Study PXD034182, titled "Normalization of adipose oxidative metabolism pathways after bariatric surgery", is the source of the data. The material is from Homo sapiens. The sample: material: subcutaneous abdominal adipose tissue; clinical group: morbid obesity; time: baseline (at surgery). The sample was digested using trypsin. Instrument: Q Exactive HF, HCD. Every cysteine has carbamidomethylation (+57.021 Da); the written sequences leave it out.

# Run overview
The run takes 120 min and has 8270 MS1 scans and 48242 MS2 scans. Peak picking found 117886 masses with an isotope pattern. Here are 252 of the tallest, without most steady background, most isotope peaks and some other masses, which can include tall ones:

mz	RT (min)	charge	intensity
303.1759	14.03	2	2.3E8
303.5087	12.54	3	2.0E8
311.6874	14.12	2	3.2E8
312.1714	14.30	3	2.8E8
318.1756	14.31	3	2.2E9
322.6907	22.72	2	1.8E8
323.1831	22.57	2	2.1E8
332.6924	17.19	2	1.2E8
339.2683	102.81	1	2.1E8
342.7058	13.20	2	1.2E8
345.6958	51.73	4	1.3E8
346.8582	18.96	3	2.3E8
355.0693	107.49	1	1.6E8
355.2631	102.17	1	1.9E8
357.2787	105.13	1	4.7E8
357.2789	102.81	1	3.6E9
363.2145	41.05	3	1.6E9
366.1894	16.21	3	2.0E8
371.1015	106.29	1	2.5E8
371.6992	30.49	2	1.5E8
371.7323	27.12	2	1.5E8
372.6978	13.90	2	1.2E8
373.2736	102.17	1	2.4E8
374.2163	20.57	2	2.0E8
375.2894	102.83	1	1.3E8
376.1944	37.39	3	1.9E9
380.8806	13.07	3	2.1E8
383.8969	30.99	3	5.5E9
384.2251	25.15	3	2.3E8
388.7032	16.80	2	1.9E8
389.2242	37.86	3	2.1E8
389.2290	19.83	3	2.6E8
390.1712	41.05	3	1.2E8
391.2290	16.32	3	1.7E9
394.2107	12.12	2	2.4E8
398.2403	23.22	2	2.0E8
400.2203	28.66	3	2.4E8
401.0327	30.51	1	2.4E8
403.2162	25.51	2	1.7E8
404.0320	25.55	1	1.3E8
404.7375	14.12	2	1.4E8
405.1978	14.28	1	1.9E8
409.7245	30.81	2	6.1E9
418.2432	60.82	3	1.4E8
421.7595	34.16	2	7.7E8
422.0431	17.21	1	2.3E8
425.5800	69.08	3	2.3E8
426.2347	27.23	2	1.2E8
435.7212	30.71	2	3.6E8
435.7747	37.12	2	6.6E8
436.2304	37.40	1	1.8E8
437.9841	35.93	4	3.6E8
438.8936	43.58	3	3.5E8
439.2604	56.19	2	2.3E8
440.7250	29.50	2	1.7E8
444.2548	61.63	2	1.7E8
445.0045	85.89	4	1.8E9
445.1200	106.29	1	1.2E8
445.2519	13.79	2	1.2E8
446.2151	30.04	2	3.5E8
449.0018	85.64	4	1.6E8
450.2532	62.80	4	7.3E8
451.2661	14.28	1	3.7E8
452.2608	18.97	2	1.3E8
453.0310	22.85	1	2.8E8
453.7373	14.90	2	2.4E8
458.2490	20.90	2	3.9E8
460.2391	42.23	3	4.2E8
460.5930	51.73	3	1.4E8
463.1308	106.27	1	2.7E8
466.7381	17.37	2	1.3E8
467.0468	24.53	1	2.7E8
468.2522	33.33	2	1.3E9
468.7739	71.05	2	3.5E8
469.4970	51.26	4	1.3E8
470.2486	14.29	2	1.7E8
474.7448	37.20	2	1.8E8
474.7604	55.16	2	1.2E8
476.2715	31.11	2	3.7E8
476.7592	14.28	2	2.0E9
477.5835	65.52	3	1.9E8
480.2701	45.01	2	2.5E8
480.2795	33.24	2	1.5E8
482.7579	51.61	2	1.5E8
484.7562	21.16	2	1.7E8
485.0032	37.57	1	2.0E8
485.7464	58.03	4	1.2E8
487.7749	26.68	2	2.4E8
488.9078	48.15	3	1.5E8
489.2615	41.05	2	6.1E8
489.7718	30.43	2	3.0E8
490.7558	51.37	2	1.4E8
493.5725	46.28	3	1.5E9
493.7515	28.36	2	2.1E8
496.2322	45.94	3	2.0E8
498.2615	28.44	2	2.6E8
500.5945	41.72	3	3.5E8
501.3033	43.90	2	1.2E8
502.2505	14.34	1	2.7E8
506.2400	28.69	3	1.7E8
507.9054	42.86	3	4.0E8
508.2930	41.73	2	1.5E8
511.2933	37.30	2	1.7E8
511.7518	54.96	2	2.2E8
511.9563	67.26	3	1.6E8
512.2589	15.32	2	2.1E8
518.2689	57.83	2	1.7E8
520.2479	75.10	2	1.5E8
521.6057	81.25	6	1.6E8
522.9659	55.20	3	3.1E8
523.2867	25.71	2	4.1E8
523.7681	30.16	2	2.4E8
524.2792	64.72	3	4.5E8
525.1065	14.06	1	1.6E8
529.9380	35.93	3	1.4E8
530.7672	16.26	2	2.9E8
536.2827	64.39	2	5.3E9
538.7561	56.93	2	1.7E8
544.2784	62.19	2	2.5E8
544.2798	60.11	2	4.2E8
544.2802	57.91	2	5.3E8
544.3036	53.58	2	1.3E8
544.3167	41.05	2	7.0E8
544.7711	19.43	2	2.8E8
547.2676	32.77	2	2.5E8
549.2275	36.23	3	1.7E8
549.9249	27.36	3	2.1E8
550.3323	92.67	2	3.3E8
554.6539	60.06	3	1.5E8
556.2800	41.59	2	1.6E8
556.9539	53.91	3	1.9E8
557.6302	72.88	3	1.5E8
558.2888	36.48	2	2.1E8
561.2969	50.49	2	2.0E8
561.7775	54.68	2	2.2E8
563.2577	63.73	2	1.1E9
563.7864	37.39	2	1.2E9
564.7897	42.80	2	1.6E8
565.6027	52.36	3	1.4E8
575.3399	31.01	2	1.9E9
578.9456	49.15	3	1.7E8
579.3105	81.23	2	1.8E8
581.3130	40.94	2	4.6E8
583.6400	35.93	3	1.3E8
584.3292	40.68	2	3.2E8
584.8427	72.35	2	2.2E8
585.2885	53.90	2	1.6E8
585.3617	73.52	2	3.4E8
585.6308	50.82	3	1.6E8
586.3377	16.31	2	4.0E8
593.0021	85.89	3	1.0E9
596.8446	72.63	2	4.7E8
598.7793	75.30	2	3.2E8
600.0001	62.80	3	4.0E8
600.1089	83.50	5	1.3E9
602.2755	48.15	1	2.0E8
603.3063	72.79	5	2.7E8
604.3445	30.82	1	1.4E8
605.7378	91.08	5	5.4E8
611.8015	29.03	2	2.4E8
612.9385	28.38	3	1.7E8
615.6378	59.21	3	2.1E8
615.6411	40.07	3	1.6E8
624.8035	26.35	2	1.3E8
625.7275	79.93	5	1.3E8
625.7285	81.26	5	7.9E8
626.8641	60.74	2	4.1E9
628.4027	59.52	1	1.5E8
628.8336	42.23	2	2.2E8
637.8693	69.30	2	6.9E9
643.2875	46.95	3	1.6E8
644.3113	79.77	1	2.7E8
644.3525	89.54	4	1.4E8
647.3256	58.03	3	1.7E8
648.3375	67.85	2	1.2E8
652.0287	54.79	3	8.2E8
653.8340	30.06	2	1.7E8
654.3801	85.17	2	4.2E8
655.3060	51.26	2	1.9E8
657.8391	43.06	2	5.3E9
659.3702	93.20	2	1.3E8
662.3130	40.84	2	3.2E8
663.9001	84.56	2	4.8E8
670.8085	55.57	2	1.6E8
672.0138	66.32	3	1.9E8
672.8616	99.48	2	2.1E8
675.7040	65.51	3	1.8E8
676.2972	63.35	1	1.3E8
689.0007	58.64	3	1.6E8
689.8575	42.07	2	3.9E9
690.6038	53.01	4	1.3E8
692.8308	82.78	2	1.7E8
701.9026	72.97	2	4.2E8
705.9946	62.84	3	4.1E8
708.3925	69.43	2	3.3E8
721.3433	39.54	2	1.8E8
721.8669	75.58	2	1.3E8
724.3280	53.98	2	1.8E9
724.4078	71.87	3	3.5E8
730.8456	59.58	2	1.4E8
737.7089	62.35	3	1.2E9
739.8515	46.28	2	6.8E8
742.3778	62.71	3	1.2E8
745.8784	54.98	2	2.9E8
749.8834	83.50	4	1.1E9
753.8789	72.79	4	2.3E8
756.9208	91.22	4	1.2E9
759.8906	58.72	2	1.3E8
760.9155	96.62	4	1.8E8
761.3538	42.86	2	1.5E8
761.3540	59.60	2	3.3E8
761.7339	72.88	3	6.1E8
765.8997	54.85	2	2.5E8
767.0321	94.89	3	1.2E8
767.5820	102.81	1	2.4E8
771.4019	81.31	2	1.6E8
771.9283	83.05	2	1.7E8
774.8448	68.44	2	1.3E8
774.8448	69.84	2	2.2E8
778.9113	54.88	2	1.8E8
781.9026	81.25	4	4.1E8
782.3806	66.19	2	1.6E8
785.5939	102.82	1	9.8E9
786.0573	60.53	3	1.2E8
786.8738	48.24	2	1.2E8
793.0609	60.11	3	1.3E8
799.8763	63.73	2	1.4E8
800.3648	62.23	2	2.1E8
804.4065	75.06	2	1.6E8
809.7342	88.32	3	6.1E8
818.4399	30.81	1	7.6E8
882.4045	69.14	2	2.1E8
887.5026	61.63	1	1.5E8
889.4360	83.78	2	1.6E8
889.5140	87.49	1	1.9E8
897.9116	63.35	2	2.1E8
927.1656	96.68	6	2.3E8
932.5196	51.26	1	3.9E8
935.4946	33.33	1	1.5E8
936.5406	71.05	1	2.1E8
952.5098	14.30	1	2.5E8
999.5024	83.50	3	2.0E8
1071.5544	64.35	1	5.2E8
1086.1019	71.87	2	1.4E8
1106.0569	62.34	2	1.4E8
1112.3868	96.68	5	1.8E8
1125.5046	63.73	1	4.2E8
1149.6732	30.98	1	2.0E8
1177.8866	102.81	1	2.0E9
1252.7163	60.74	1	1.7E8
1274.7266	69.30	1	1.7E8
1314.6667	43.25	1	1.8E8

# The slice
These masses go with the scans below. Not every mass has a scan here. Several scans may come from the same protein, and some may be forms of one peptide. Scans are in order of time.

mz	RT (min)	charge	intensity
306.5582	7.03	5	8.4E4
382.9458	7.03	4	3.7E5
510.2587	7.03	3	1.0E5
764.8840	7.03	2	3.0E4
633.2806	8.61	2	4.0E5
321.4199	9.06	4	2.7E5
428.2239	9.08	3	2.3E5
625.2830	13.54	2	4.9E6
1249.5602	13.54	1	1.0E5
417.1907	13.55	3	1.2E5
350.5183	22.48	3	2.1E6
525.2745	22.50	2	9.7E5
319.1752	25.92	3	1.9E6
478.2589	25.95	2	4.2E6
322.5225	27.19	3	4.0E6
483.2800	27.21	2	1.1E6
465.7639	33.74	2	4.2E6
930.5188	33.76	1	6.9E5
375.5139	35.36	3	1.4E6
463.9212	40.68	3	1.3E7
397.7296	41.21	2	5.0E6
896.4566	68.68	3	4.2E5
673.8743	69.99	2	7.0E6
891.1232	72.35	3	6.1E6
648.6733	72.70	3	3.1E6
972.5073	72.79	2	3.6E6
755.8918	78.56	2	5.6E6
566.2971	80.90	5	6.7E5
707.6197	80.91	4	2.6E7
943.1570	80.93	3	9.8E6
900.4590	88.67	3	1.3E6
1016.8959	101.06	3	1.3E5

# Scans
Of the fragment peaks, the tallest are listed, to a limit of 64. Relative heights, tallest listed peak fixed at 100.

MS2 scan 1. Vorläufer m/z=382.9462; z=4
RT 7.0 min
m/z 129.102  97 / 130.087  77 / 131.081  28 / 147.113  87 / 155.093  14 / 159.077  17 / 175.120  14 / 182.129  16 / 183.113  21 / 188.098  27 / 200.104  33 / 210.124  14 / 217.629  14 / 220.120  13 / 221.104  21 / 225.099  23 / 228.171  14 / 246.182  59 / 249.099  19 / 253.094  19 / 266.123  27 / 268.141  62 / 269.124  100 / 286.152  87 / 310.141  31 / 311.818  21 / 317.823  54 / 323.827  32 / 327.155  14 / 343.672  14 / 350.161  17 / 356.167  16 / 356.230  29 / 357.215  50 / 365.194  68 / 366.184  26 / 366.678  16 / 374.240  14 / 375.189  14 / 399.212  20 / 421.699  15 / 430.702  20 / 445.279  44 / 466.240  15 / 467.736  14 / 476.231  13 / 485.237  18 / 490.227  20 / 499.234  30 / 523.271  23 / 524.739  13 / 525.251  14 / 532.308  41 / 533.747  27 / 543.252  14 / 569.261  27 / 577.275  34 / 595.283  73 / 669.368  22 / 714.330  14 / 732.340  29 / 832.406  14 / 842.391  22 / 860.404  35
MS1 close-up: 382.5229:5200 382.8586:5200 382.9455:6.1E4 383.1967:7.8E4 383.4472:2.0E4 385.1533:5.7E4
Ion assignments:
- 147.113: y(1) +K
- 246.182: y(2) +V
- 374.240: y(3) +Q
- 445.279: y(4) +A
- 532.308: y(5) +S
- 669.368: y(6) +H
- 399.212: y(7) 2+ +Q
- 525.251: y(9) 2+ +DH
- 286.152: b(2) +ER
- 595.283: b(5) +PPD
- 732.340: b(6) +H
- 366.678: b(6) 2+
- 860.404: b(7) +Q
- 430.702: b(7) 2+
- 499.234: b(8) 2+ +H
- 129.102: y(1)-H2O
- 130.087: y(1)-NH3
- 228.171: y(2)-H2O
- 356.230: y(3)-H2O
- 357.215: y(3)-NH3
- 268.141: b(2)-H2O
- 269.124: b(2)-NH3
- 365.194: b(3)-H2O
- 366.184: b(3)-NH3
- 577.275: b(5)-H2O
- 714.330: b(6)-H2O
- 842.391: b(7)-H2O
- 421.699: b(7)-H2O 2+
- 490.227: b(8)-H2O 2+
- 533.747: b(9)-H2O 2+
- 569.261: b(10)-H2O 2+
- 832.406: a(7)
- 131.081: int SA-CO
- 159.077: int SA
- 200.104: int AQ
- 225.099: int HS
- 253.094: int DH
- 266.123: int HQ
- 310.141: int PPD
- 466.240: int RPPD
Peptide matches:
1. ERPPDHQHSAQVK | 0.99
Protein: Isoform 2 of Extended synaptotagmin-2 (ESYT2, A0FGR8-2) (or a close relative)

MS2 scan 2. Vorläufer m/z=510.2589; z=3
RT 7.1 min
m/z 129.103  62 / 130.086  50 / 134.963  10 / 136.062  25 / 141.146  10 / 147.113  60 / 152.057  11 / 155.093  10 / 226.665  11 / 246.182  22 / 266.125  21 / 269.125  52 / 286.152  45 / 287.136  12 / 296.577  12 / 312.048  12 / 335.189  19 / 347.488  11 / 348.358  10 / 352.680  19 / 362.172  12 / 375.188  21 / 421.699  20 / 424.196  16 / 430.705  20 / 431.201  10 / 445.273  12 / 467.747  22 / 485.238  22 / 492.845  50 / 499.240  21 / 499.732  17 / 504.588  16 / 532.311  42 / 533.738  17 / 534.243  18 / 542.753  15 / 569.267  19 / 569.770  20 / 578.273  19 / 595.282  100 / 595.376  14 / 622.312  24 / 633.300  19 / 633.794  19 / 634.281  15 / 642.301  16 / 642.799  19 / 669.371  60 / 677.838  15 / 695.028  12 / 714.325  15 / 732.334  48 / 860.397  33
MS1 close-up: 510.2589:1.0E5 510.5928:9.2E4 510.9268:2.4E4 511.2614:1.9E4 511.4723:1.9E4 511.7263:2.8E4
The same neutral mass as scan 1, at another charge and at about the same time. Shared peaks include scan 1's b(7), b(7) 2+, b(8) 2+, y(1), y(2), y(4), y(5) and y(6).
Ion assignments:
- 147.113: y(1) +K
- 246.182: y(2) +V
- 445.273: y(4) +AQ
- 532.311: y(5) +S
- 669.371: y(6) +H
- 335.189: y(6) 2+
- 467.747: y(8) 2+ +HQ
- 622.312: y(11) 2+ +PPD
- 286.152: b(2) +ER
- 595.282: b(5) +PPD
- 732.334: b(6) +H
- 860.397: b(7) +Q
- 430.705: b(7) 2+
- 499.240: b(8) 2+ +H
- 542.753: b(9) 2+ +S
- 578.273: b(10) 2+ +A
- 642.301: b(11) 2+ +Q
- 129.103: y(1)-H2O
- 130.086: y(1)-NH3
- 269.125: b(2)-NH3
- 714.325: b(6)-H2O
- 421.699: b(7)-H2O 2+
- 533.738: b(9)-H2O 2+
- 534.243: b(9)-NH3 2+
- 569.267: b(10)-H2O 2+
- 633.300: b(11)-H2O 2+
- 633.794: b(11)-NH3 2+
- 504.588: parent-NH3 3+
- 266.125: int HQ
- 287.136: int SAQ
- 424.196: int QHSA
- 569.770: b(10)-H2O 2+ isotope
- 642.799: b(11) 2+ isotope
Peptide matches:
1. ERPPDHQHSAQVK | 0.99
Protein: Isoform 2 of Extended synaptotagmin-2 (ESYT2, A0FGR8-2) (or a close relative)

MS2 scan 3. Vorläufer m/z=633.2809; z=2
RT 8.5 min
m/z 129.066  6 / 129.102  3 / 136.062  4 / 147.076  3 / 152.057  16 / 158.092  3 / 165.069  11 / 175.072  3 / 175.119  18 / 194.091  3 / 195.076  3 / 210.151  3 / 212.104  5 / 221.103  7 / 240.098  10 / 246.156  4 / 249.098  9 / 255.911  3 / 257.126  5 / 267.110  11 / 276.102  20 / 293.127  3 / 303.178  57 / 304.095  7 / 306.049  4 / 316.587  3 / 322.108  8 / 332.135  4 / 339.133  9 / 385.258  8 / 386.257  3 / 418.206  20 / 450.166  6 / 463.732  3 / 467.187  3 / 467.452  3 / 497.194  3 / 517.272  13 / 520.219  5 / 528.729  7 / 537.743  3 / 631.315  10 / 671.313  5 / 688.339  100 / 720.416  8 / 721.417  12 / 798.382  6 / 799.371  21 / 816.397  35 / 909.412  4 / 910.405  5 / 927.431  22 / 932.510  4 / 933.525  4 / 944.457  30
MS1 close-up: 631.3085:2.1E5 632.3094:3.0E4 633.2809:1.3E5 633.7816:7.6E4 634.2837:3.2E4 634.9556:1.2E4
Ion assignments:
- 175.119: y(1) +R
- 246.156: y(2) +A
- 303.178: y(3) +G
- 418.206: y(4) +D
- 517.272: y(5) +V
- 631.315: y(6) +N
- 688.339: y(7) +G
- 816.397: y(8) +Q
- 944.457: y(9) +Q
- 175.072: b(2) +SS
- 322.108: b(3) +M(+15.99)
- 450.166: b(4) +Q
- 158.092: y(1)-NH3
- 671.313: y(7)-NH3
- 798.382: y(8)-H2O
- 799.371: y(8)-NH3
- 927.431: y(9)-NH3
- 304.095: b(3)-H2O
- 147.076: a(2)
- 129.066: int GA
- 257.126: int QQ
- 276.102: int M(+15.99)Q
Peptide matches:
1. SSM(+15.99)QQGNVDGAR | 0.99
Protein: Trafficking regulator of GLUT4 1 (TRARG1, Q8IXB3)

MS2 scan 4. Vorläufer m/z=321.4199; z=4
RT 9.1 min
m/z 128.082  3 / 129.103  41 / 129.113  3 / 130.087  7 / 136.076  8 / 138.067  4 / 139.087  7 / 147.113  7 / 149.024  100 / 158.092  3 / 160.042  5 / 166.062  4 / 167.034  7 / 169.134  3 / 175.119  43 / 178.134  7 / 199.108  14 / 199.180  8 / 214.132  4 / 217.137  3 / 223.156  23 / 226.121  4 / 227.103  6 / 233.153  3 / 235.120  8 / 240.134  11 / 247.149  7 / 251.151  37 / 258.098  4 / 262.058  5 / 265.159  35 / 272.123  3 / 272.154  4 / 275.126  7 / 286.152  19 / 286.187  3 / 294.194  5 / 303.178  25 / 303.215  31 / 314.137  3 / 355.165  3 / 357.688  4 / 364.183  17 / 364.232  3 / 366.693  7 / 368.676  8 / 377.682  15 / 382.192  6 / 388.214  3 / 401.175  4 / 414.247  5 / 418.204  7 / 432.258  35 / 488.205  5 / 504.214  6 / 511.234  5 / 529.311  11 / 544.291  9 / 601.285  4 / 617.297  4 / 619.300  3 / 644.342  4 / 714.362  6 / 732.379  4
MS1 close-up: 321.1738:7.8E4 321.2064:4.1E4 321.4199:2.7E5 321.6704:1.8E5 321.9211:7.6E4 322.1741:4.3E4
Ion assignments:
- 175.119: y(1) +R
- 303.215: y(2) +K
- 432.258: y(3) +E
- 529.311: y(4) +P
- 265.159: y(4) 2+
- 644.342: y(5) +D
- 251.151: b(2) +HL
- 382.192: b(3) +M
- 511.234: b(4) +E
- 377.682: b(6) 2+ +KD
- 158.092: y(1)-NH3
- 286.187: y(2)-NH3
- 414.247: y(3)-H2O
- 364.183: b(3)-H2O
- 368.676: b(6)-H2O 2+
- 223.156: a(2)
- 504.214: int MEKD
- 129.113: immonium R
Peptide matches:
1. HLMEKDPEKR | 0.99
Protein: Calcium/calmodulin-dependent protein kinase type 1 (CAMK1, Q14012)

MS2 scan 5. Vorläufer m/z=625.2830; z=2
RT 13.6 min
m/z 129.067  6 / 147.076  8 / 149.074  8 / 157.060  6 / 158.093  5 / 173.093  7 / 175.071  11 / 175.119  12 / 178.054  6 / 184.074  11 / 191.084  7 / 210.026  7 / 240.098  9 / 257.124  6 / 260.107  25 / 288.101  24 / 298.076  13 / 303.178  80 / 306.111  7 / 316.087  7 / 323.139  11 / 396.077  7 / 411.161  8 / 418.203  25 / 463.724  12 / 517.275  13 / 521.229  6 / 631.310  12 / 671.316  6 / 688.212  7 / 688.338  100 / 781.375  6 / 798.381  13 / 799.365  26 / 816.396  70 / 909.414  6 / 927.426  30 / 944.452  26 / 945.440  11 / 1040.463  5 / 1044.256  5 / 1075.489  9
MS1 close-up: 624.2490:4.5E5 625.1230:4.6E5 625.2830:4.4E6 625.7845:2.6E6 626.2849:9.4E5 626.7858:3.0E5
Compared with scan 3, this peptide measures about 16.00 Da lighter. The peaks in common include that scan's y(1), y(3), y(4), y(5), y(6), y(7), y(8) and y(9). Moved by the same mass: scan 3's b(3) to 306.111.
Ion assignments:
- 175.119: y(1) +R
- 303.178: y(3) +GA
- 418.203: y(4) +D
- 517.275: y(5) +V
- 631.310: y(6) +N
- 688.338: y(7) +G
- 816.396: y(8) +Q
- 944.452: y(9) +Q
- 1075.489: y(10) +M
- 175.071: b(2) +SS
- 306.111: b(3) +M
- 158.093: y(1)-NH3
- 671.316: y(7)-NH3
- 798.381: y(8)-H2O
- 799.365: y(8)-NH3
- 927.426: y(9)-NH3
- 463.724: y(9)-H2O 2+
- 157.060: b(2)-H2O
- 288.101: b(3)-H2O
- 147.076: a(2)
- 129.067: int GA
- 257.124: int QQ
- 260.107: int MQ
Peptide matches:
1. SSMQQGNVDGAR | 0.99
Protein: Trafficking regulator of GLUT4 1 (TRARG1, Q8IXB3)

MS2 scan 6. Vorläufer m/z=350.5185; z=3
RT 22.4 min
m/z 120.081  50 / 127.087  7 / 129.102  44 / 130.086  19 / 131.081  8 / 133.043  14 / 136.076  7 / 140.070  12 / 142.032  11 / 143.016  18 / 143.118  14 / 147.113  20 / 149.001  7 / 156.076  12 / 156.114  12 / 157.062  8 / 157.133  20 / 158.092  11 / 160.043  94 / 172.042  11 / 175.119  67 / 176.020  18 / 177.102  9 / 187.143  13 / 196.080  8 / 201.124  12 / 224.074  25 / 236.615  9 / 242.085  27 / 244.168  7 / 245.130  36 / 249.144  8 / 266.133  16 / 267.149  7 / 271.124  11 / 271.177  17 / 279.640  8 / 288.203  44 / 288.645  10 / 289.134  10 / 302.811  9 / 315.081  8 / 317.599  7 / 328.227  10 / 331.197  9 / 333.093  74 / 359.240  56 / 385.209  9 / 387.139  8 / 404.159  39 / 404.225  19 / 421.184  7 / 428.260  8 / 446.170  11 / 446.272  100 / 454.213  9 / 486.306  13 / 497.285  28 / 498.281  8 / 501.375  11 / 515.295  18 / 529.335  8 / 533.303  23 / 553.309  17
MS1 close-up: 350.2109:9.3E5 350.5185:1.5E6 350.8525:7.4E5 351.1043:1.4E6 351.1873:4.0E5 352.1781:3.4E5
Ion assignments:
- 175.119: y(1) +R
- 288.203: y(2) +L
- 359.240: y(3) +A
- 446.272: y(4) +S
- 533.303: y(5) +S
- 289.134: b(2) +CK
- 404.159: b(3) +D
- 158.092: y(1)-NH3
- 271.177: y(2)-NH3
- 428.260: y(4)-H2O
- 515.295: y(5)-H2O
- 271.124: b(2)-H2O
- 133.043: a(1)
Peptide matches:
1. CKDISSALR | 0.98
Protein: Ribonuclease inhibitor (RNH1, P13489)

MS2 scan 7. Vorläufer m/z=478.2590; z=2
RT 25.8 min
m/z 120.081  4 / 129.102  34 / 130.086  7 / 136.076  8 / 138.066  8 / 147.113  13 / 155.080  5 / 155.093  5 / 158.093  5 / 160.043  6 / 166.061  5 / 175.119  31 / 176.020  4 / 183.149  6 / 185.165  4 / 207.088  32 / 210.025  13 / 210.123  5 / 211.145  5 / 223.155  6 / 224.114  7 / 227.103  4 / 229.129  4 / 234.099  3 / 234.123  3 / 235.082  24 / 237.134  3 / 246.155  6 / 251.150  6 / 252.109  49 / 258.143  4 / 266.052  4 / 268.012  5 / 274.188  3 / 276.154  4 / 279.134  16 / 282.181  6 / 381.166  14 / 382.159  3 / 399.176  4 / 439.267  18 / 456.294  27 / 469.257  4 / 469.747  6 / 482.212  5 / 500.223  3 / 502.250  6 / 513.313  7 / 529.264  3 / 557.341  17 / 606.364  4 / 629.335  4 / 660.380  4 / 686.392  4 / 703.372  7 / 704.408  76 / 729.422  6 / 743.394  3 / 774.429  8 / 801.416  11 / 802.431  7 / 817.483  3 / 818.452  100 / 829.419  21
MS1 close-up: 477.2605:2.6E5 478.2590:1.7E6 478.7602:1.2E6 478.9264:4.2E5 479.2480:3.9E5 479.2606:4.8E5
Ion assignments:
- 175.119: y(1) +R
- 246.155: y(2) +A
- 456.294: y(4) +PL
- 557.341: y(5) +T
- 704.408: y(6) +F
- 818.452: y(7) +N
- 252.109: b(2) +HN
- 399.176: b(3) +F
- 500.223: b(4) +T
- 158.093: y(1)-NH3
- 229.129: y(2)-NH3
- 439.267: y(4)-NH3
- 686.392: y(6)-H2O
- 801.416: y(7)-NH3
- 234.099: b(2)-H2O
- 235.082: b(2)-NH3
- 381.166: b(3)-H2O
- 482.212: b(4)-H2O
- 224.114: a(2)
- 469.257: parent-H2O 2+
- 469.747: parent-NH3 2+
- 183.149: int PL-CO
- 211.145: int PL
- 282.181: int PLA
- 120.081: immonium F
Peptide matches:
1. HNFTPLAR | 0.99
Protein: 3-ketoacyl-CoA thiolase, mitochondrial (ACAA2, P42765)

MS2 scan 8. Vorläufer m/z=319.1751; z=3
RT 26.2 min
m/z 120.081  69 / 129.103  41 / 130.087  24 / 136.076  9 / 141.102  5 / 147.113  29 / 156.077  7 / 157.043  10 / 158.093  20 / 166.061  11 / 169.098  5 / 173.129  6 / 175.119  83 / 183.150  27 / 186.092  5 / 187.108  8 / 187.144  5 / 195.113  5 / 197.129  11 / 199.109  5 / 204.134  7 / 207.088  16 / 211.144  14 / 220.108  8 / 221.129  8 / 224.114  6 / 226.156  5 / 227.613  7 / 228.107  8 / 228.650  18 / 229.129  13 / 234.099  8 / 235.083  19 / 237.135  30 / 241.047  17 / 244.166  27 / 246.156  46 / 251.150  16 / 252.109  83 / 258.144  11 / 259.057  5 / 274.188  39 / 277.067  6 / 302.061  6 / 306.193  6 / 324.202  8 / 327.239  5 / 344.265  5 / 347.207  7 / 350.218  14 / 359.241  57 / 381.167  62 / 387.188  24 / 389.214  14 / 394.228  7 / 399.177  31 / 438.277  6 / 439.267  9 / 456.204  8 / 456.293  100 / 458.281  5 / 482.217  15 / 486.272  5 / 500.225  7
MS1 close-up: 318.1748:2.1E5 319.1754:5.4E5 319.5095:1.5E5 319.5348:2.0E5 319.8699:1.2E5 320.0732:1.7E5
The same neutral mass as scan 7, in a different charge state and at about the same time. The peaks in common include that scan's b(2), b(3), b(4), y(1), y(2) and y(4).
Ion assignments:
- 175.119: y(1) +R
- 246.156: y(2) +A
- 359.241: y(3) +L
- 456.293: y(4) +P
- 228.650: y(4) 2+
- 252.109: b(2) +HN
- 399.177: b(3) +F
- 500.225: b(4) +T
- 158.093: y(1)-NH3
- 229.129: y(2)-NH3
- 439.267: y(4)-NH3
- 234.099: b(2)-H2O
- 235.083: b(2)-NH3
- 381.167: b(3)-H2O
- 482.217: b(4)-H2O
- 224.114: a(2)
- 183.150: int PL-CO
- 199.109: int TP
- 211.144: int PL
- 120.081: immonium F
Peptide matches:
1. HNFTPLAR | 0.99
Protein: 3-ketoacyl-CoA thiolase, mitochondrial (ACAA2, P42765)

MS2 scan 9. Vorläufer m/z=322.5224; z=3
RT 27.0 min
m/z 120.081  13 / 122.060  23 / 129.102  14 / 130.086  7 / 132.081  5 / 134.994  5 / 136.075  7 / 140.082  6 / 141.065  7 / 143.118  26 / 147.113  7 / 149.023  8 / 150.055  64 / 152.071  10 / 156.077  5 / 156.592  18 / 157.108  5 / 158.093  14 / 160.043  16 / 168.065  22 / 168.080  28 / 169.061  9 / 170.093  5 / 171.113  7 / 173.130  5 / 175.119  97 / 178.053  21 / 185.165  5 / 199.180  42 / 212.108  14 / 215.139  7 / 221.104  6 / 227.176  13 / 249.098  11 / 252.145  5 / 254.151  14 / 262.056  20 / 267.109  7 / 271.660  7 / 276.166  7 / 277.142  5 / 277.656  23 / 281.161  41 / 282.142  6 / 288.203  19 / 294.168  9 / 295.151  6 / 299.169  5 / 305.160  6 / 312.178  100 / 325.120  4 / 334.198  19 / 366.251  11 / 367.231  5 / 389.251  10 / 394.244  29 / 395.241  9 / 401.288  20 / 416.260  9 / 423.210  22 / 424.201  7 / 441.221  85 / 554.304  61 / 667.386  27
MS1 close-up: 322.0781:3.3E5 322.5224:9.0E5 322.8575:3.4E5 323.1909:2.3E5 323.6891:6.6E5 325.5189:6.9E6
Ion assignments:
- 175.119: y(1) +R
- 312.178: y(2) +H
- 156.592: y(2) 2+
- 441.221: y(3) +E
- 554.304: y(4) +L
- 277.656: y(4) 2+
- 667.386: y(5) +L
- 334.198: y(5) 2+
- 299.169: b(3) +QGI
- 157.108: y(1)-H2O
- 294.168: y(2)-H2O
- 295.151: y(2)-NH3
- 423.210: y(3)-H2O
- 212.108: y(3)-H2O 2+
- 169.061: b(2)-NH3
- 281.161: b(3)-H2O
- 282.142: b(3)-NH3
- 394.244: b(4)-H2O
- 158.093: a(2)
- 143.118: int GI-CO
- 171.113: int GI
- 199.180: int IL-CO
- 227.176: int IL
- 249.098: int EH-H2O
- 267.109: int EH
Peptide matches:
1. QGILLEHR | 0.99
Protein: Peroxiredoxin-like 2A (PRXL2A, Q9BRX8)

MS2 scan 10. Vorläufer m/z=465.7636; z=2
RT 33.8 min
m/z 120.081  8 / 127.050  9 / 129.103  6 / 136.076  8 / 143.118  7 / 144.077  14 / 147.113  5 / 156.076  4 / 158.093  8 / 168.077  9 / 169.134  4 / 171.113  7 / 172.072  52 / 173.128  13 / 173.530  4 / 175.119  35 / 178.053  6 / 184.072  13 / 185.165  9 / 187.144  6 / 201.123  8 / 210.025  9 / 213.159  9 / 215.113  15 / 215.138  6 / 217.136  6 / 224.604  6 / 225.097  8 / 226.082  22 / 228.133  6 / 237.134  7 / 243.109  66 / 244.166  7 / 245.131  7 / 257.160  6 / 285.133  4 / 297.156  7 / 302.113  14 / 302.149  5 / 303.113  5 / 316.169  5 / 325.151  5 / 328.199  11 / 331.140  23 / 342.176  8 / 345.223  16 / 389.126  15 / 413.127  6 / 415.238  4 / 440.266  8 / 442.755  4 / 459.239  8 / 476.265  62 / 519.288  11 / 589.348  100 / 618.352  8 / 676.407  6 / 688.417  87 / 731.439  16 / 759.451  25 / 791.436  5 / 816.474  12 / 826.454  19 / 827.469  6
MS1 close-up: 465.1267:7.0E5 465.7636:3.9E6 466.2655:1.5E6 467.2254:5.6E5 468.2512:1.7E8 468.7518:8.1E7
Ion assignments:
- 175.119: y(1) +R
- 345.223: y(3) +AV
- 476.265: y(4) +M
- 589.348: y(5) +I
- 688.417: y(6) +V
- 759.451: y(7) +A
- 816.474: y(8) +G
- 172.072: b(2) +NG
- 243.109: b(3) +A
- 342.176: b(4) +V
- 158.093: y(1)-NH3
- 257.160: y(2)-NH3
- 328.199: y(3)-NH3
- 459.239: y(4)-NH3
- 225.097: b(3)-H2O
- 226.082: b(3)-NH3
- 325.151: b(4)-NH3
- 144.077: a(2)
- 215.113: a(3)
- 143.118: int AV-CO
- 171.113: int AV
- 185.165: int VI-CO
- 213.159: int VI
- 217.136: int IM-CO
- 228.133: int GAV
- 245.131: int IM
- 316.169: int IMA
- 415.238: int AVIM
Peptide matches:
1. NGAVIMAVR | 0.99
Protein: Peroxiredoxin-like 2A (PRXL2A, Q9BRX8)

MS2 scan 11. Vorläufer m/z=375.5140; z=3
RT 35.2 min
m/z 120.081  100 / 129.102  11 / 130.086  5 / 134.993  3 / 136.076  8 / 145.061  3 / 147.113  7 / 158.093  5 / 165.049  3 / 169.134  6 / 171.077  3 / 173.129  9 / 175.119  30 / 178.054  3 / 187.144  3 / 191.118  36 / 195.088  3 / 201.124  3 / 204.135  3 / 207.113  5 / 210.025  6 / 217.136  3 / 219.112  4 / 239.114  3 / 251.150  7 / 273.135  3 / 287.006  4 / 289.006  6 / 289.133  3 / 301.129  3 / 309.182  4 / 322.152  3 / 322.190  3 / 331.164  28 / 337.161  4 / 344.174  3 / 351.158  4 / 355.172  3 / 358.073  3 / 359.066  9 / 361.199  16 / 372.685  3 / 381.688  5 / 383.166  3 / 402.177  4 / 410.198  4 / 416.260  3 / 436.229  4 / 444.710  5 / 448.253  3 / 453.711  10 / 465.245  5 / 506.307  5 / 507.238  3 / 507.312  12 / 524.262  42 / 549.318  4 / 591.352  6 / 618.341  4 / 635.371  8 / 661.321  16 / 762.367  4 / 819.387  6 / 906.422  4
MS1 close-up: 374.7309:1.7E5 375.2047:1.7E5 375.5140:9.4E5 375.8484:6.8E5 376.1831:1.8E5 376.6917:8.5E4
Ion assignments:
- 175.119: y(1) +R
- 361.199: y(2) +W
- 524.262: y(3) +Y
- 661.321: y(4) +H
- 331.164: y(4) 2+
- 762.367: y(5) +T
- 381.688: y(5) 2+
- 819.387: y(6) +G
- 410.198: y(6) 2+
- 906.422: y(7) +S
- 453.711: y(7) 2+
- 219.112: b(2) +AF
- 158.093: y(1)-NH3
- 344.174: y(2)-NH3
- 507.238: y(3)-NH3
- 372.685: y(5)-H2O 2+
- 444.710: y(7)-H2O 2+
- 191.118: a(2)
- 145.061: int SG
- 239.114: int TH
- 273.135: int HY-CO
- 301.129: int HY
- 383.166: int SGTH
- 402.177: int THY
- 120.081: immonium F
- 136.076: immonium Y
Peptide matches:
1. AFSGTHYWR | 0.99
Protein: Hemopexin (HPX, P02790)

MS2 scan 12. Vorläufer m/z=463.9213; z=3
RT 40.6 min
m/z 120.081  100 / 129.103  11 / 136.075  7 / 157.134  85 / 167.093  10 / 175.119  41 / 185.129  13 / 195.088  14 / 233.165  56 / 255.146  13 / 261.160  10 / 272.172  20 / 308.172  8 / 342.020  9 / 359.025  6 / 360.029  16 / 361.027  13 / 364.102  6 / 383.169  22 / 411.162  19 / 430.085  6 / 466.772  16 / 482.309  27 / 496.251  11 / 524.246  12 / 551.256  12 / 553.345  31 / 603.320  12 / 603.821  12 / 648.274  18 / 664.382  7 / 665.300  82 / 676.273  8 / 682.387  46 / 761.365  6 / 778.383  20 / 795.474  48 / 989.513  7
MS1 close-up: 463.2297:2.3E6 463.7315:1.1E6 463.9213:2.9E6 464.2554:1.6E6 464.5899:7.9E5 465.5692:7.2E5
Ion assignments:
- 175.119: y(1) +R
- 272.172: y(2) +P
- 482.309: y(4) +PL
- 553.345: y(5) +A
- 682.387: y(6) +E
- 795.474: y(7) +L
- 466.772: y(8) 2+ +H
- 603.320: y(11) 2+ +SEG
- 185.129: b(2) +AI
- 255.146: y(2)-NH3
- 664.382: y(6)-H2O
- 157.134: a(2)
- 167.093: int GH-CO
- 195.088: int GH
- 308.172: int GHL
- 411.162: int SEGH
- 603.821: y(11) 2+ isotope
Peptide matches:
1. AISEGHLEAPLPR | 0.99
Protein: Trafficking regulator of GLUT4 1 (TRARG1, Q8IXB3)

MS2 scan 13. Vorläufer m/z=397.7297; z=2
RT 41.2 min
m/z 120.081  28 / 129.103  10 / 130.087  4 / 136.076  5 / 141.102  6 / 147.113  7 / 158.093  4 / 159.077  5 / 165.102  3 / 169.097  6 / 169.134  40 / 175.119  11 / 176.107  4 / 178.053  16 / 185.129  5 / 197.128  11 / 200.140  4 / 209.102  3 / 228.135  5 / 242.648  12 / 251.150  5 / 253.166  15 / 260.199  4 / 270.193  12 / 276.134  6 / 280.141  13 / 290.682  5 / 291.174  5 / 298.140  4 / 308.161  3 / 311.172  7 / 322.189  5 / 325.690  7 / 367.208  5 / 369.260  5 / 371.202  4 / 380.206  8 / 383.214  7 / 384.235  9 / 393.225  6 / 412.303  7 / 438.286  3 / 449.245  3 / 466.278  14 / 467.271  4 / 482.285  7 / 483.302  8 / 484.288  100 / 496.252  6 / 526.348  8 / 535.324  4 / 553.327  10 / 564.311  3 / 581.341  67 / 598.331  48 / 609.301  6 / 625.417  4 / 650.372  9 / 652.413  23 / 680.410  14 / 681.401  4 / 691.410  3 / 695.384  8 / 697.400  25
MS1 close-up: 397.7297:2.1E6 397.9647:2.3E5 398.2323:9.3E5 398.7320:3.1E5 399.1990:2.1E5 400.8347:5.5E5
Ion assignments:
- 147.113: y(1) +K
- 598.331: y(5)
- 695.384: y(6) +P
- 197.128: b(2) +VP
- 129.103: y(1)-H2O
- 130.087: y(1)-NH3
- 380.206: y(3)-H2O
- 169.134: a(2)
Peptide matches:
1. VPISHNK | 0.75
Protein: EF-hand calcium-binding domain-containing protein 3 (EFCAB3, Q8N7B9), if the peptide is right

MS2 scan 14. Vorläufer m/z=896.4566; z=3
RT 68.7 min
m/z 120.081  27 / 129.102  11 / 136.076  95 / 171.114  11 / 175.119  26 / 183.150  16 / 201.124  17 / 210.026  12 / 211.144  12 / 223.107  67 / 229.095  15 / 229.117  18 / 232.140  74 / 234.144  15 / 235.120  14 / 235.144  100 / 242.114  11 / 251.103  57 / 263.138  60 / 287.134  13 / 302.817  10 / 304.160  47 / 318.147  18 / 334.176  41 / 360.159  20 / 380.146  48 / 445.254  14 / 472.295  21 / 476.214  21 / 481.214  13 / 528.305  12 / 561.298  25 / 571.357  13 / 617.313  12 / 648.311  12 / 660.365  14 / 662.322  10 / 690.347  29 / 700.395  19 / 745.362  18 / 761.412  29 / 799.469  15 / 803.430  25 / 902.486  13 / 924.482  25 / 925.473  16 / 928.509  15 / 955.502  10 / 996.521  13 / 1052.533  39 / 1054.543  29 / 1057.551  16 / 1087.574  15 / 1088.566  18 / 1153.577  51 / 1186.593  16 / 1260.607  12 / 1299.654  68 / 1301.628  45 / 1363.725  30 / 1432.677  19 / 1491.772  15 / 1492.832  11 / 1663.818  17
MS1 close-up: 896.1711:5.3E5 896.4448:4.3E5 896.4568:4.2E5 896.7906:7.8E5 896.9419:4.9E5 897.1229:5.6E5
Ion assignments:
- 175.119: y(1) +R
- 232.140: y(2) +G
- 561.298: y(5) +TLD
- 660.365: y(6) +V
- 761.412: y(7) +T
- 924.482: y(8) +Y
- 1052.533: y(10) +GA
- 1153.577: y(11) +T
- 1363.725: y(13) +PL
- 1491.772: y(14) +Q
- 1663.818: y(16) +GD
- 1054.543: y(20) 2+
- 263.138: b(2) +YV
- 334.176: b(3) +A
- 235.144: a(2)
- 171.114: int VA
- 183.150: int PL-CO
- 201.124: int TV
- 211.144: int PL
- 229.117: int LD
- 235.120: int PH
- 318.147: int AVM(+15.99)
- 445.254: int PPHI
- 648.311: int PHIGDQ
- 136.076: immonium Y
Peptide matches:
1. YVAVM(+15.99)PPHIGDQPLTGAYTVTLDGR | 0.99
Protein: Flavin reductase (NADPH) (BLVRB, P30043)

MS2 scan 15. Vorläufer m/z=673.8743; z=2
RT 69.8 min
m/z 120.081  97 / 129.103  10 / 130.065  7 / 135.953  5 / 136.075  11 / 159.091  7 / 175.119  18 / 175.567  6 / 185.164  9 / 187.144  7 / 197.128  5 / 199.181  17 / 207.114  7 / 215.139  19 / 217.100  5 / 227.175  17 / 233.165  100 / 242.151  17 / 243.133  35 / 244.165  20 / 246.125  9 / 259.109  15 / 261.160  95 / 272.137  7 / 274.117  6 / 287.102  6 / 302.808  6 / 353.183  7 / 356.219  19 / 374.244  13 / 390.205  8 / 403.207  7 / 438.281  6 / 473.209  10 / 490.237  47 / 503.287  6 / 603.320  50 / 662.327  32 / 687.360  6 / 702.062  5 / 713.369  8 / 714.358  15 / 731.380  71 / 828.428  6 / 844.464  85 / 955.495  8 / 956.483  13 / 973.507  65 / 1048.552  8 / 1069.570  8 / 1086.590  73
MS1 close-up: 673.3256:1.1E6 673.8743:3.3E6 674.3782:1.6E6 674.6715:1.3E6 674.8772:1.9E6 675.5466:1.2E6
Ion assignments:
- 175.119: y(1) +R
- 403.207: y(3) +NN
- 490.237: y(4) +S
- 603.320: y(5) +I
- 731.380: y(6) +Q
- 844.464: y(7) +L
- 973.507: y(8) +E
- 1086.590: y(9) +L
- 261.160: b(2) +FL
- 374.244: b(3) +L
- 503.287: b(4) +E
- 272.137: y(2)-NH3
- 473.209: y(4)-NH3
- 713.369: y(6)-H2O
- 714.358: y(6)-NH3
- 955.495: y(8)-H2O
- 956.483: y(8)-NH3
- 1069.570: y(9)-NH3
- 233.165: a(2)
- 199.181: int LL-CO
- 215.139: int LE-CO
- 227.175: int LL
- 242.151: int LQ
- 243.133: int LE
- 356.219: int LLE
- 120.081: immonium F
Peptide matches:
1. FLLELQISNNR | 0.99
Protein: Ribonuclease inhibitor (RNH1, P13489)

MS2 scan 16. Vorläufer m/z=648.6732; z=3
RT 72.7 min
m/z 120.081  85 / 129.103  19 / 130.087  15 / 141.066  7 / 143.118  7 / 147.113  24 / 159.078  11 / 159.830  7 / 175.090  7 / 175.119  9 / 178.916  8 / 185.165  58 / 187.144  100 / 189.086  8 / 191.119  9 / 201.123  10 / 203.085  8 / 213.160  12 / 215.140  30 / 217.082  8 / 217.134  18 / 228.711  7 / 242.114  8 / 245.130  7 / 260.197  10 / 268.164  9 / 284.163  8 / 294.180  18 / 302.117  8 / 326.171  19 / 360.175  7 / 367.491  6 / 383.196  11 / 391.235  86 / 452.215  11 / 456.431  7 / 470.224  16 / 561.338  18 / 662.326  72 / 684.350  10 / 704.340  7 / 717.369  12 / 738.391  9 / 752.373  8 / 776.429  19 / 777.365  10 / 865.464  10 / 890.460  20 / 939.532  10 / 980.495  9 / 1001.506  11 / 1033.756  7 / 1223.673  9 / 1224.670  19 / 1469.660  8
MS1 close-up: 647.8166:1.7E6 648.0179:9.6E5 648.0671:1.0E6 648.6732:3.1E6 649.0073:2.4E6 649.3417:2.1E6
Ion assignments:
- 147.113: y(1) +K
- 294.180: y(2) +F
- 391.235: y(3) +P
- 561.338: y(5) +GL
- 776.429: y(7) +SQ
- 890.460: y(8) +N
- 215.140: b(2) +TL
- 684.350: b(7)
- 129.103: y(1)-H2O
- 130.087: y(1)-NH3
- 1001.506: y(9)-NH3
- 284.163: b(3)-H2O
- 187.144: a(2)
- 201.123: int LS
- 217.134: int PF-CO
- 242.114: int SGP
- 245.130: int PF
- 268.164: int GPL
- 326.171: int PLD
- 120.081: immonium F
Peptide matches:
1. TLSGPLDLEQNSQGLPFK | 0.90
Protein: Trafficking regulator of GLUT4 1 (TRARG1, Q8IXB3)

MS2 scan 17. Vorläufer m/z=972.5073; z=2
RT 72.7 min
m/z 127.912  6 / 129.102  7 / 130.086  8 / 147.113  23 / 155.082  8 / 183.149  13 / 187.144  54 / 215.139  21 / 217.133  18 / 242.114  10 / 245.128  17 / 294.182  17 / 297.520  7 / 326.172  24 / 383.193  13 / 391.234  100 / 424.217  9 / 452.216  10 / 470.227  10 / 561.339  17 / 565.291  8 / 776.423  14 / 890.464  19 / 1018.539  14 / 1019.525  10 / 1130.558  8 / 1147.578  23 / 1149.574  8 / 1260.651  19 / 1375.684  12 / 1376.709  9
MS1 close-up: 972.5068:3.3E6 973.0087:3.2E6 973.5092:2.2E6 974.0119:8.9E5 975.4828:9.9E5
The same neutral mass as scan 16, in a different charge state and at about the same time. The peaks in common include scan 16's b(2), y(1), y(2), y(3), y(5), y(7) and y(8).
Ion assignments:
- 147.113: y(1) +K
- 294.182: y(2) +F
- 391.234: y(3) +P
- 561.339: y(5) +GL
- 776.423: y(7) +SQ
- 890.464: y(8) +N
- 1018.539: y(9) +Q
- 1147.578: y(10) +E
- 1260.651: y(11) +L
- 1375.684: y(12) +D
- 215.139: b(2) +TL
- 129.102: y(1)-H2O
- 130.086: y(1)-NH3
- 1130.558: y(10)-NH3
- 565.291: y(10)-H2O 2+
- 187.144: a(2)
- 155.082: int GP
- 217.133: int PF-CO
- 242.114: int SGP
- 245.128: int PF
- 326.172: int PLD
- 383.193: int GPLD
Peptide matches:
1. TLSGPLDLEQNSQGLPFK | 0.99
Protein: Trafficking regulator of GLUT4 1 (TRARG1, Q8IXB3)

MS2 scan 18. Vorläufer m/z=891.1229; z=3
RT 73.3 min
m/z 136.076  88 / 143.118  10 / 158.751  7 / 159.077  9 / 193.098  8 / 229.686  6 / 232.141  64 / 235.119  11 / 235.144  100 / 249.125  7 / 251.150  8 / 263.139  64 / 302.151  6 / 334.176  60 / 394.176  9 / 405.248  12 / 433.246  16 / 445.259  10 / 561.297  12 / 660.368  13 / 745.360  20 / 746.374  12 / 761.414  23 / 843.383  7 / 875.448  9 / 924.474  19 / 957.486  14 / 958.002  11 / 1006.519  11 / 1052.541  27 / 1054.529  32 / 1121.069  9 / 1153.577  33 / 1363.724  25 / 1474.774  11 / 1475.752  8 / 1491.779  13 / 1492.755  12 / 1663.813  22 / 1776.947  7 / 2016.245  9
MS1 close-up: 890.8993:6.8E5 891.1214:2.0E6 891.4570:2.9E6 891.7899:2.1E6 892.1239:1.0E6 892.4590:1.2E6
Against scan 14, the neutral mass is about 16.00 Da lighter. Recurring here: that scan's y(7), y(8), y(10), y(11), y(13), y(14), y(16) and y(20) 2+.
Ion assignments:
- 232.141: y(2) +GR
- 561.297: y(5) +TLD
- 660.368: y(6) +V
- 761.414: y(7) +T
- 924.474: y(8) +Y
- 1052.541: y(10) +GA
- 1153.577: y(11) +T
- 1363.724: y(13) +PL
- 1491.779: y(14) +Q
- 1663.813: y(16) +GD
- 1776.947: y(17) +I
- 957.486: y(18) 2+ +H
- 1054.529: y(20) 2+ +PP
- 263.139: b(2) +YV
- 334.176: b(3) +A
- 433.246: b(4) +V
- 1006.519: b(19) 2+
- 1474.774: y(14)-NH3
- 235.144: a(2)
- 405.248: a(4)
- 159.077: int TG
- 235.119: int PH
- 251.150: int HI
- 302.151: int AVM
- 445.259: int PPHI
- 136.076: immonium Y
Peptide matches:
1. YVAVMPPHIGDQPLTGAYTVTLDGR | 0.99
Protein: Flavin reductase (NADPH) (BLVRB, P30043)

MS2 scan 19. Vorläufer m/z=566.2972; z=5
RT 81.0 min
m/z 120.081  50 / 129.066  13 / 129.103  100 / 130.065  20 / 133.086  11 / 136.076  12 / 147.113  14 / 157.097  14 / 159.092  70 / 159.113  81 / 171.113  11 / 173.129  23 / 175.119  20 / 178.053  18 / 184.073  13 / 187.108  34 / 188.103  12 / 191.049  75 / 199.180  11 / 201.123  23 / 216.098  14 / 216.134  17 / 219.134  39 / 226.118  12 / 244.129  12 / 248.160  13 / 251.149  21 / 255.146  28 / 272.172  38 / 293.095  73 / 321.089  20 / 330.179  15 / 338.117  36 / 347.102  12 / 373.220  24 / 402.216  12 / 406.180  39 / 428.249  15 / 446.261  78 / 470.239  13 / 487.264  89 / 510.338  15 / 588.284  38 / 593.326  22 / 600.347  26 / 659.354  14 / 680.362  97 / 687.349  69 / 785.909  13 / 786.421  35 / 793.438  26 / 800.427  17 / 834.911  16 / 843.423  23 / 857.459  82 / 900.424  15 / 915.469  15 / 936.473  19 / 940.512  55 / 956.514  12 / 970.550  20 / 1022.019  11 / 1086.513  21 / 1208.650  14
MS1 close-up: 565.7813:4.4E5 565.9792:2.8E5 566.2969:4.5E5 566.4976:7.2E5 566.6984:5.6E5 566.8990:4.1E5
Ion assignments:
- 175.119: y(1) +R
- 272.172: y(2) +P
- 373.220: y(3) +T
- 487.264: y(4) +N
- 600.347: y(5) +I
- 786.421: y(6) +W
- 970.550: y(8) +LA
- 1208.650: y(10) +TH
- 785.909: y(13) 2+ +SQF
- 843.423: y(14) 2+ +D
- 936.473: y(16) 2+ +SV
- 588.284: b(5)
- 687.349: b(6) +V
- 800.427: b(7) +L
- 857.459: b(8) +G
- 956.514: b(9) +V
- 255.146: y(2)-NH3
- 470.239: y(4)-NH3
- 834.911: y(14)-NH3 2+
- 659.354: a(6)
- 226.118: int GVS-H2O
- 244.129: int GVS
- 347.102: int GCE
- 120.081: immonium F
- 159.092: immonium W
Peptide matches:
1. KLGCEVLGVSVDSQFTHLAWINTPR | 0.99
Protein: Peroxiredoxin-2 (PRDX2, P32119)

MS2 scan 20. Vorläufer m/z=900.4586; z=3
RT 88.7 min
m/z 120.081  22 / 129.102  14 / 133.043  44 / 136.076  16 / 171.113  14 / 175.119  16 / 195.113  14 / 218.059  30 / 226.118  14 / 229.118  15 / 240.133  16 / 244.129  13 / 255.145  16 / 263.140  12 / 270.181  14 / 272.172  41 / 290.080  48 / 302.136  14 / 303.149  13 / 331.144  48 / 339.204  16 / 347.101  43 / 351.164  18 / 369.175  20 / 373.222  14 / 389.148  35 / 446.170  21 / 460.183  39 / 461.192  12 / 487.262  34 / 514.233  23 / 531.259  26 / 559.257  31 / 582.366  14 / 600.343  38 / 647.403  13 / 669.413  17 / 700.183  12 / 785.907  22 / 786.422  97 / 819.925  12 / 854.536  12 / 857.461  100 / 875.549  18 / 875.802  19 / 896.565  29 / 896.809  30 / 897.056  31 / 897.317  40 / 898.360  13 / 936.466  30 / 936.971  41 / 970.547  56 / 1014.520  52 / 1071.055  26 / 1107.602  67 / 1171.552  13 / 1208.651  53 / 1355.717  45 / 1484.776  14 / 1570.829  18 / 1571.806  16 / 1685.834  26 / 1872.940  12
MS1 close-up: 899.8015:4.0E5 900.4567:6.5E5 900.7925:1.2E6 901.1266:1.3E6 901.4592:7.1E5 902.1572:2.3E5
Compared with scan 19, the neutral mass is about 128.10 Da lighter. Shared peaks include scan 19's y(3), y(4), y(5), y(6), y(8), y(10), y(13) 2+ and y(16) 2+. Moved by the same mass: that scan's b(5) to 460.183 (b(4) here), b(6) to 559.257 (b(5) here).
Ion assignments:
- 175.119: y(1) +R
- 272.172: y(2) +P
- 373.222: y(3) +T
- 487.262: y(4) +N
- 600.343: y(5) +I
- 786.422: y(6) +W
- 857.461: y(7) +A
- 970.547: y(8) +L
- 1107.602: y(9) +H
- 1208.651: y(10) +T
- 1355.717: y(11) +F
- 1570.829: y(13) +SQ
- 785.907: y(13) 2+
- 1685.834: y(14) +D
- 936.466: y(16) 2+ +SV
- 1071.055: y(19) 2+ +LGV
- 171.113: b(2) +LG
- 331.144: b(3) +C
- 460.183: b(4) +E
- 559.257: b(5) +V
- 1014.520: b(10)
- 255.145: y(2)-NH3
- 303.149: a(3)
- 531.259: a(5)
- 218.059: int GC
- 226.118: int GVS-H2O
- 229.118: int EV
- 244.129: int GVS
- 270.181: int VLG
- 290.080: int CE
- 302.136: int SVD
- 347.101: int GCE
- 389.148: int CEV
- 446.170: int GCEV
- 120.081: immonium F
- 133.043: immonium C(cam)
- 936.971: y(16) 2+ isotope
Peptide matches:
1. LGCEVLGVSVDSQFTHLAWINTPR | 0.99
Protein: Peroxiredoxin-2 (PRDX2, P32119)

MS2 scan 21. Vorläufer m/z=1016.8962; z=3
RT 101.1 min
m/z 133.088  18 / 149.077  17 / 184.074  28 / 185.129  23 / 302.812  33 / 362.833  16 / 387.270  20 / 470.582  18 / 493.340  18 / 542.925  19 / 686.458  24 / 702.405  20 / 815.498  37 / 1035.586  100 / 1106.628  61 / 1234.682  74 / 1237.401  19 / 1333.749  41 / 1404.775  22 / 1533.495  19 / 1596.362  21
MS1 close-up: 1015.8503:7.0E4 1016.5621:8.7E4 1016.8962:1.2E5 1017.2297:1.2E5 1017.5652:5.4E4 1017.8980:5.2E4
Ion assignments:
- 387.270: y(3) +LVR
- 686.458: y(6) +VTV
- 815.498: y(7) +E
- 1035.586: y(9) +GY
- 1106.628: y(10) +A
- 1234.682: y(11) +Q
- 1333.749: y(12) +V
- 1404.775: y(13) +A
- 185.129: b(2) +IA
Peptide matches:
1. IAIFGATGQTGLTTLAQAVQAGYEVTVLVR | 0.90
Protein: Flavin reductase (NADPH) (BLVRB, P30043)

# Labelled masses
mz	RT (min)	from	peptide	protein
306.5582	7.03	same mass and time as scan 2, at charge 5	ERPPDHQHSAQVK	ESYT2 (or a close relative)
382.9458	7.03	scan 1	ERPPDHQHSAQVK	ESYT2 (or a close relative)
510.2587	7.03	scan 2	ERPPDHQHSAQVK	ESYT2 (or a close relative)
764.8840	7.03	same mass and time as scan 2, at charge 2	ERPPDHQHSAQVK	ESYT2 (or a close relative)
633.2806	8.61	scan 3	SSM(+15.99)QQGNVDGAR	TRARG1
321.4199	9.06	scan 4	HLMEKDPEKR	CAMK1
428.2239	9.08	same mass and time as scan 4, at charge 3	HLMEKDPEKR	CAMK1
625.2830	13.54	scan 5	SSMQQGNVDGAR	TRARG1
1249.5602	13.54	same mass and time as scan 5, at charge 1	SSMQQGNVDGAR	TRARG1
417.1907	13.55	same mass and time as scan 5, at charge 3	SSMQQGNVDGAR	TRARG1
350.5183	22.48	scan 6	CKDISSALR	RNH1
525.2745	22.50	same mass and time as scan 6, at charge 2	CKDISSALR	RNH1
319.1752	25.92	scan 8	HNFTPLAR	ACAA2
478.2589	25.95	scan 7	HNFTPLAR	ACAA2
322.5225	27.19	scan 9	QGILLEHR	PRXL2A
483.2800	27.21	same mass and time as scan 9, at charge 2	QGILLEHR	PRXL2A
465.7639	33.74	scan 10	NGAVIMAVR	PRXL2A
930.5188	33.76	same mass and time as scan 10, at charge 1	NGAVIMAVR	PRXL2A
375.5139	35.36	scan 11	AFSGTHYWR	HPX
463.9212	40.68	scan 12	AISEGHLEAPLPR	TRARG1
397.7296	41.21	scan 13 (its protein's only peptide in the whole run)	VPISHNK (uncertain)	EFCAB3, if the peptide is right (rests on one peptide)
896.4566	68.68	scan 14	YVAVM(+15.99)PPHIGDQPLTGAYTVTLDGR	BLVRB
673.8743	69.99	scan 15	FLLELQISNNR	RNH1
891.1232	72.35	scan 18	YVAVMPPHIGDQPLTGAYTVTLDGR	BLVRB
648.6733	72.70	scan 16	TLSGPLDLEQNSQGLPFK	TRARG1
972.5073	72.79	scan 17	TLSGPLDLEQNSQGLPFK	TRARG1
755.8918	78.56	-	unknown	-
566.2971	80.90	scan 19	KLGCEVLGVSVDSQFTHLAWINTPR	PRDX2
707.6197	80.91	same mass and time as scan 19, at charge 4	KLGCEVLGVSVDSQFTHLAWINTPR	PRDX2
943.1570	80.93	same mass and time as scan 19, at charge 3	KLGCEVLGVSVDSQFTHLAWINTPR	PRDX2
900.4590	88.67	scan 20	LGCEVLGVSVDSQFTHLAWINTPR	PRDX2
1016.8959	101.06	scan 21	IAIFGATGQTGLTTLAQAVQAGYEVTVLVR	BLVRB

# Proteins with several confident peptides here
- Scans 3, 5, 12, 16 and 17: 3 peptides of Trafficking regulator of GLUT4 1 (TRARG1, Q8IXB3). These scans cover residues 46-76 and 132-143 of its 177 residues.
- Scans 6 and 15: 2 peptides of Ribonuclease inhibitor (RNH1, P13489). These scans cover residues 45-53 and 342-352 of its 461 residues.
- Scans 9 and 10: 2 peptides of Peroxiredoxin-like 2A (PRXL2A, Q9BRX8). These scans cover residues 73-81 and 192-199 of its 229 residues.
- Scans 14, 18 and 21: 2 peptides of Flavin reductase (NADPH) (BLVRB, P30043). These scans cover residues 6-35 and 146-170 of its 206 residues.
- Scans 19 and 20: 2 peptides of Peroxiredoxin-2 (PRDX2, P32119). These scans cover residues 67-91 of its 198 residues.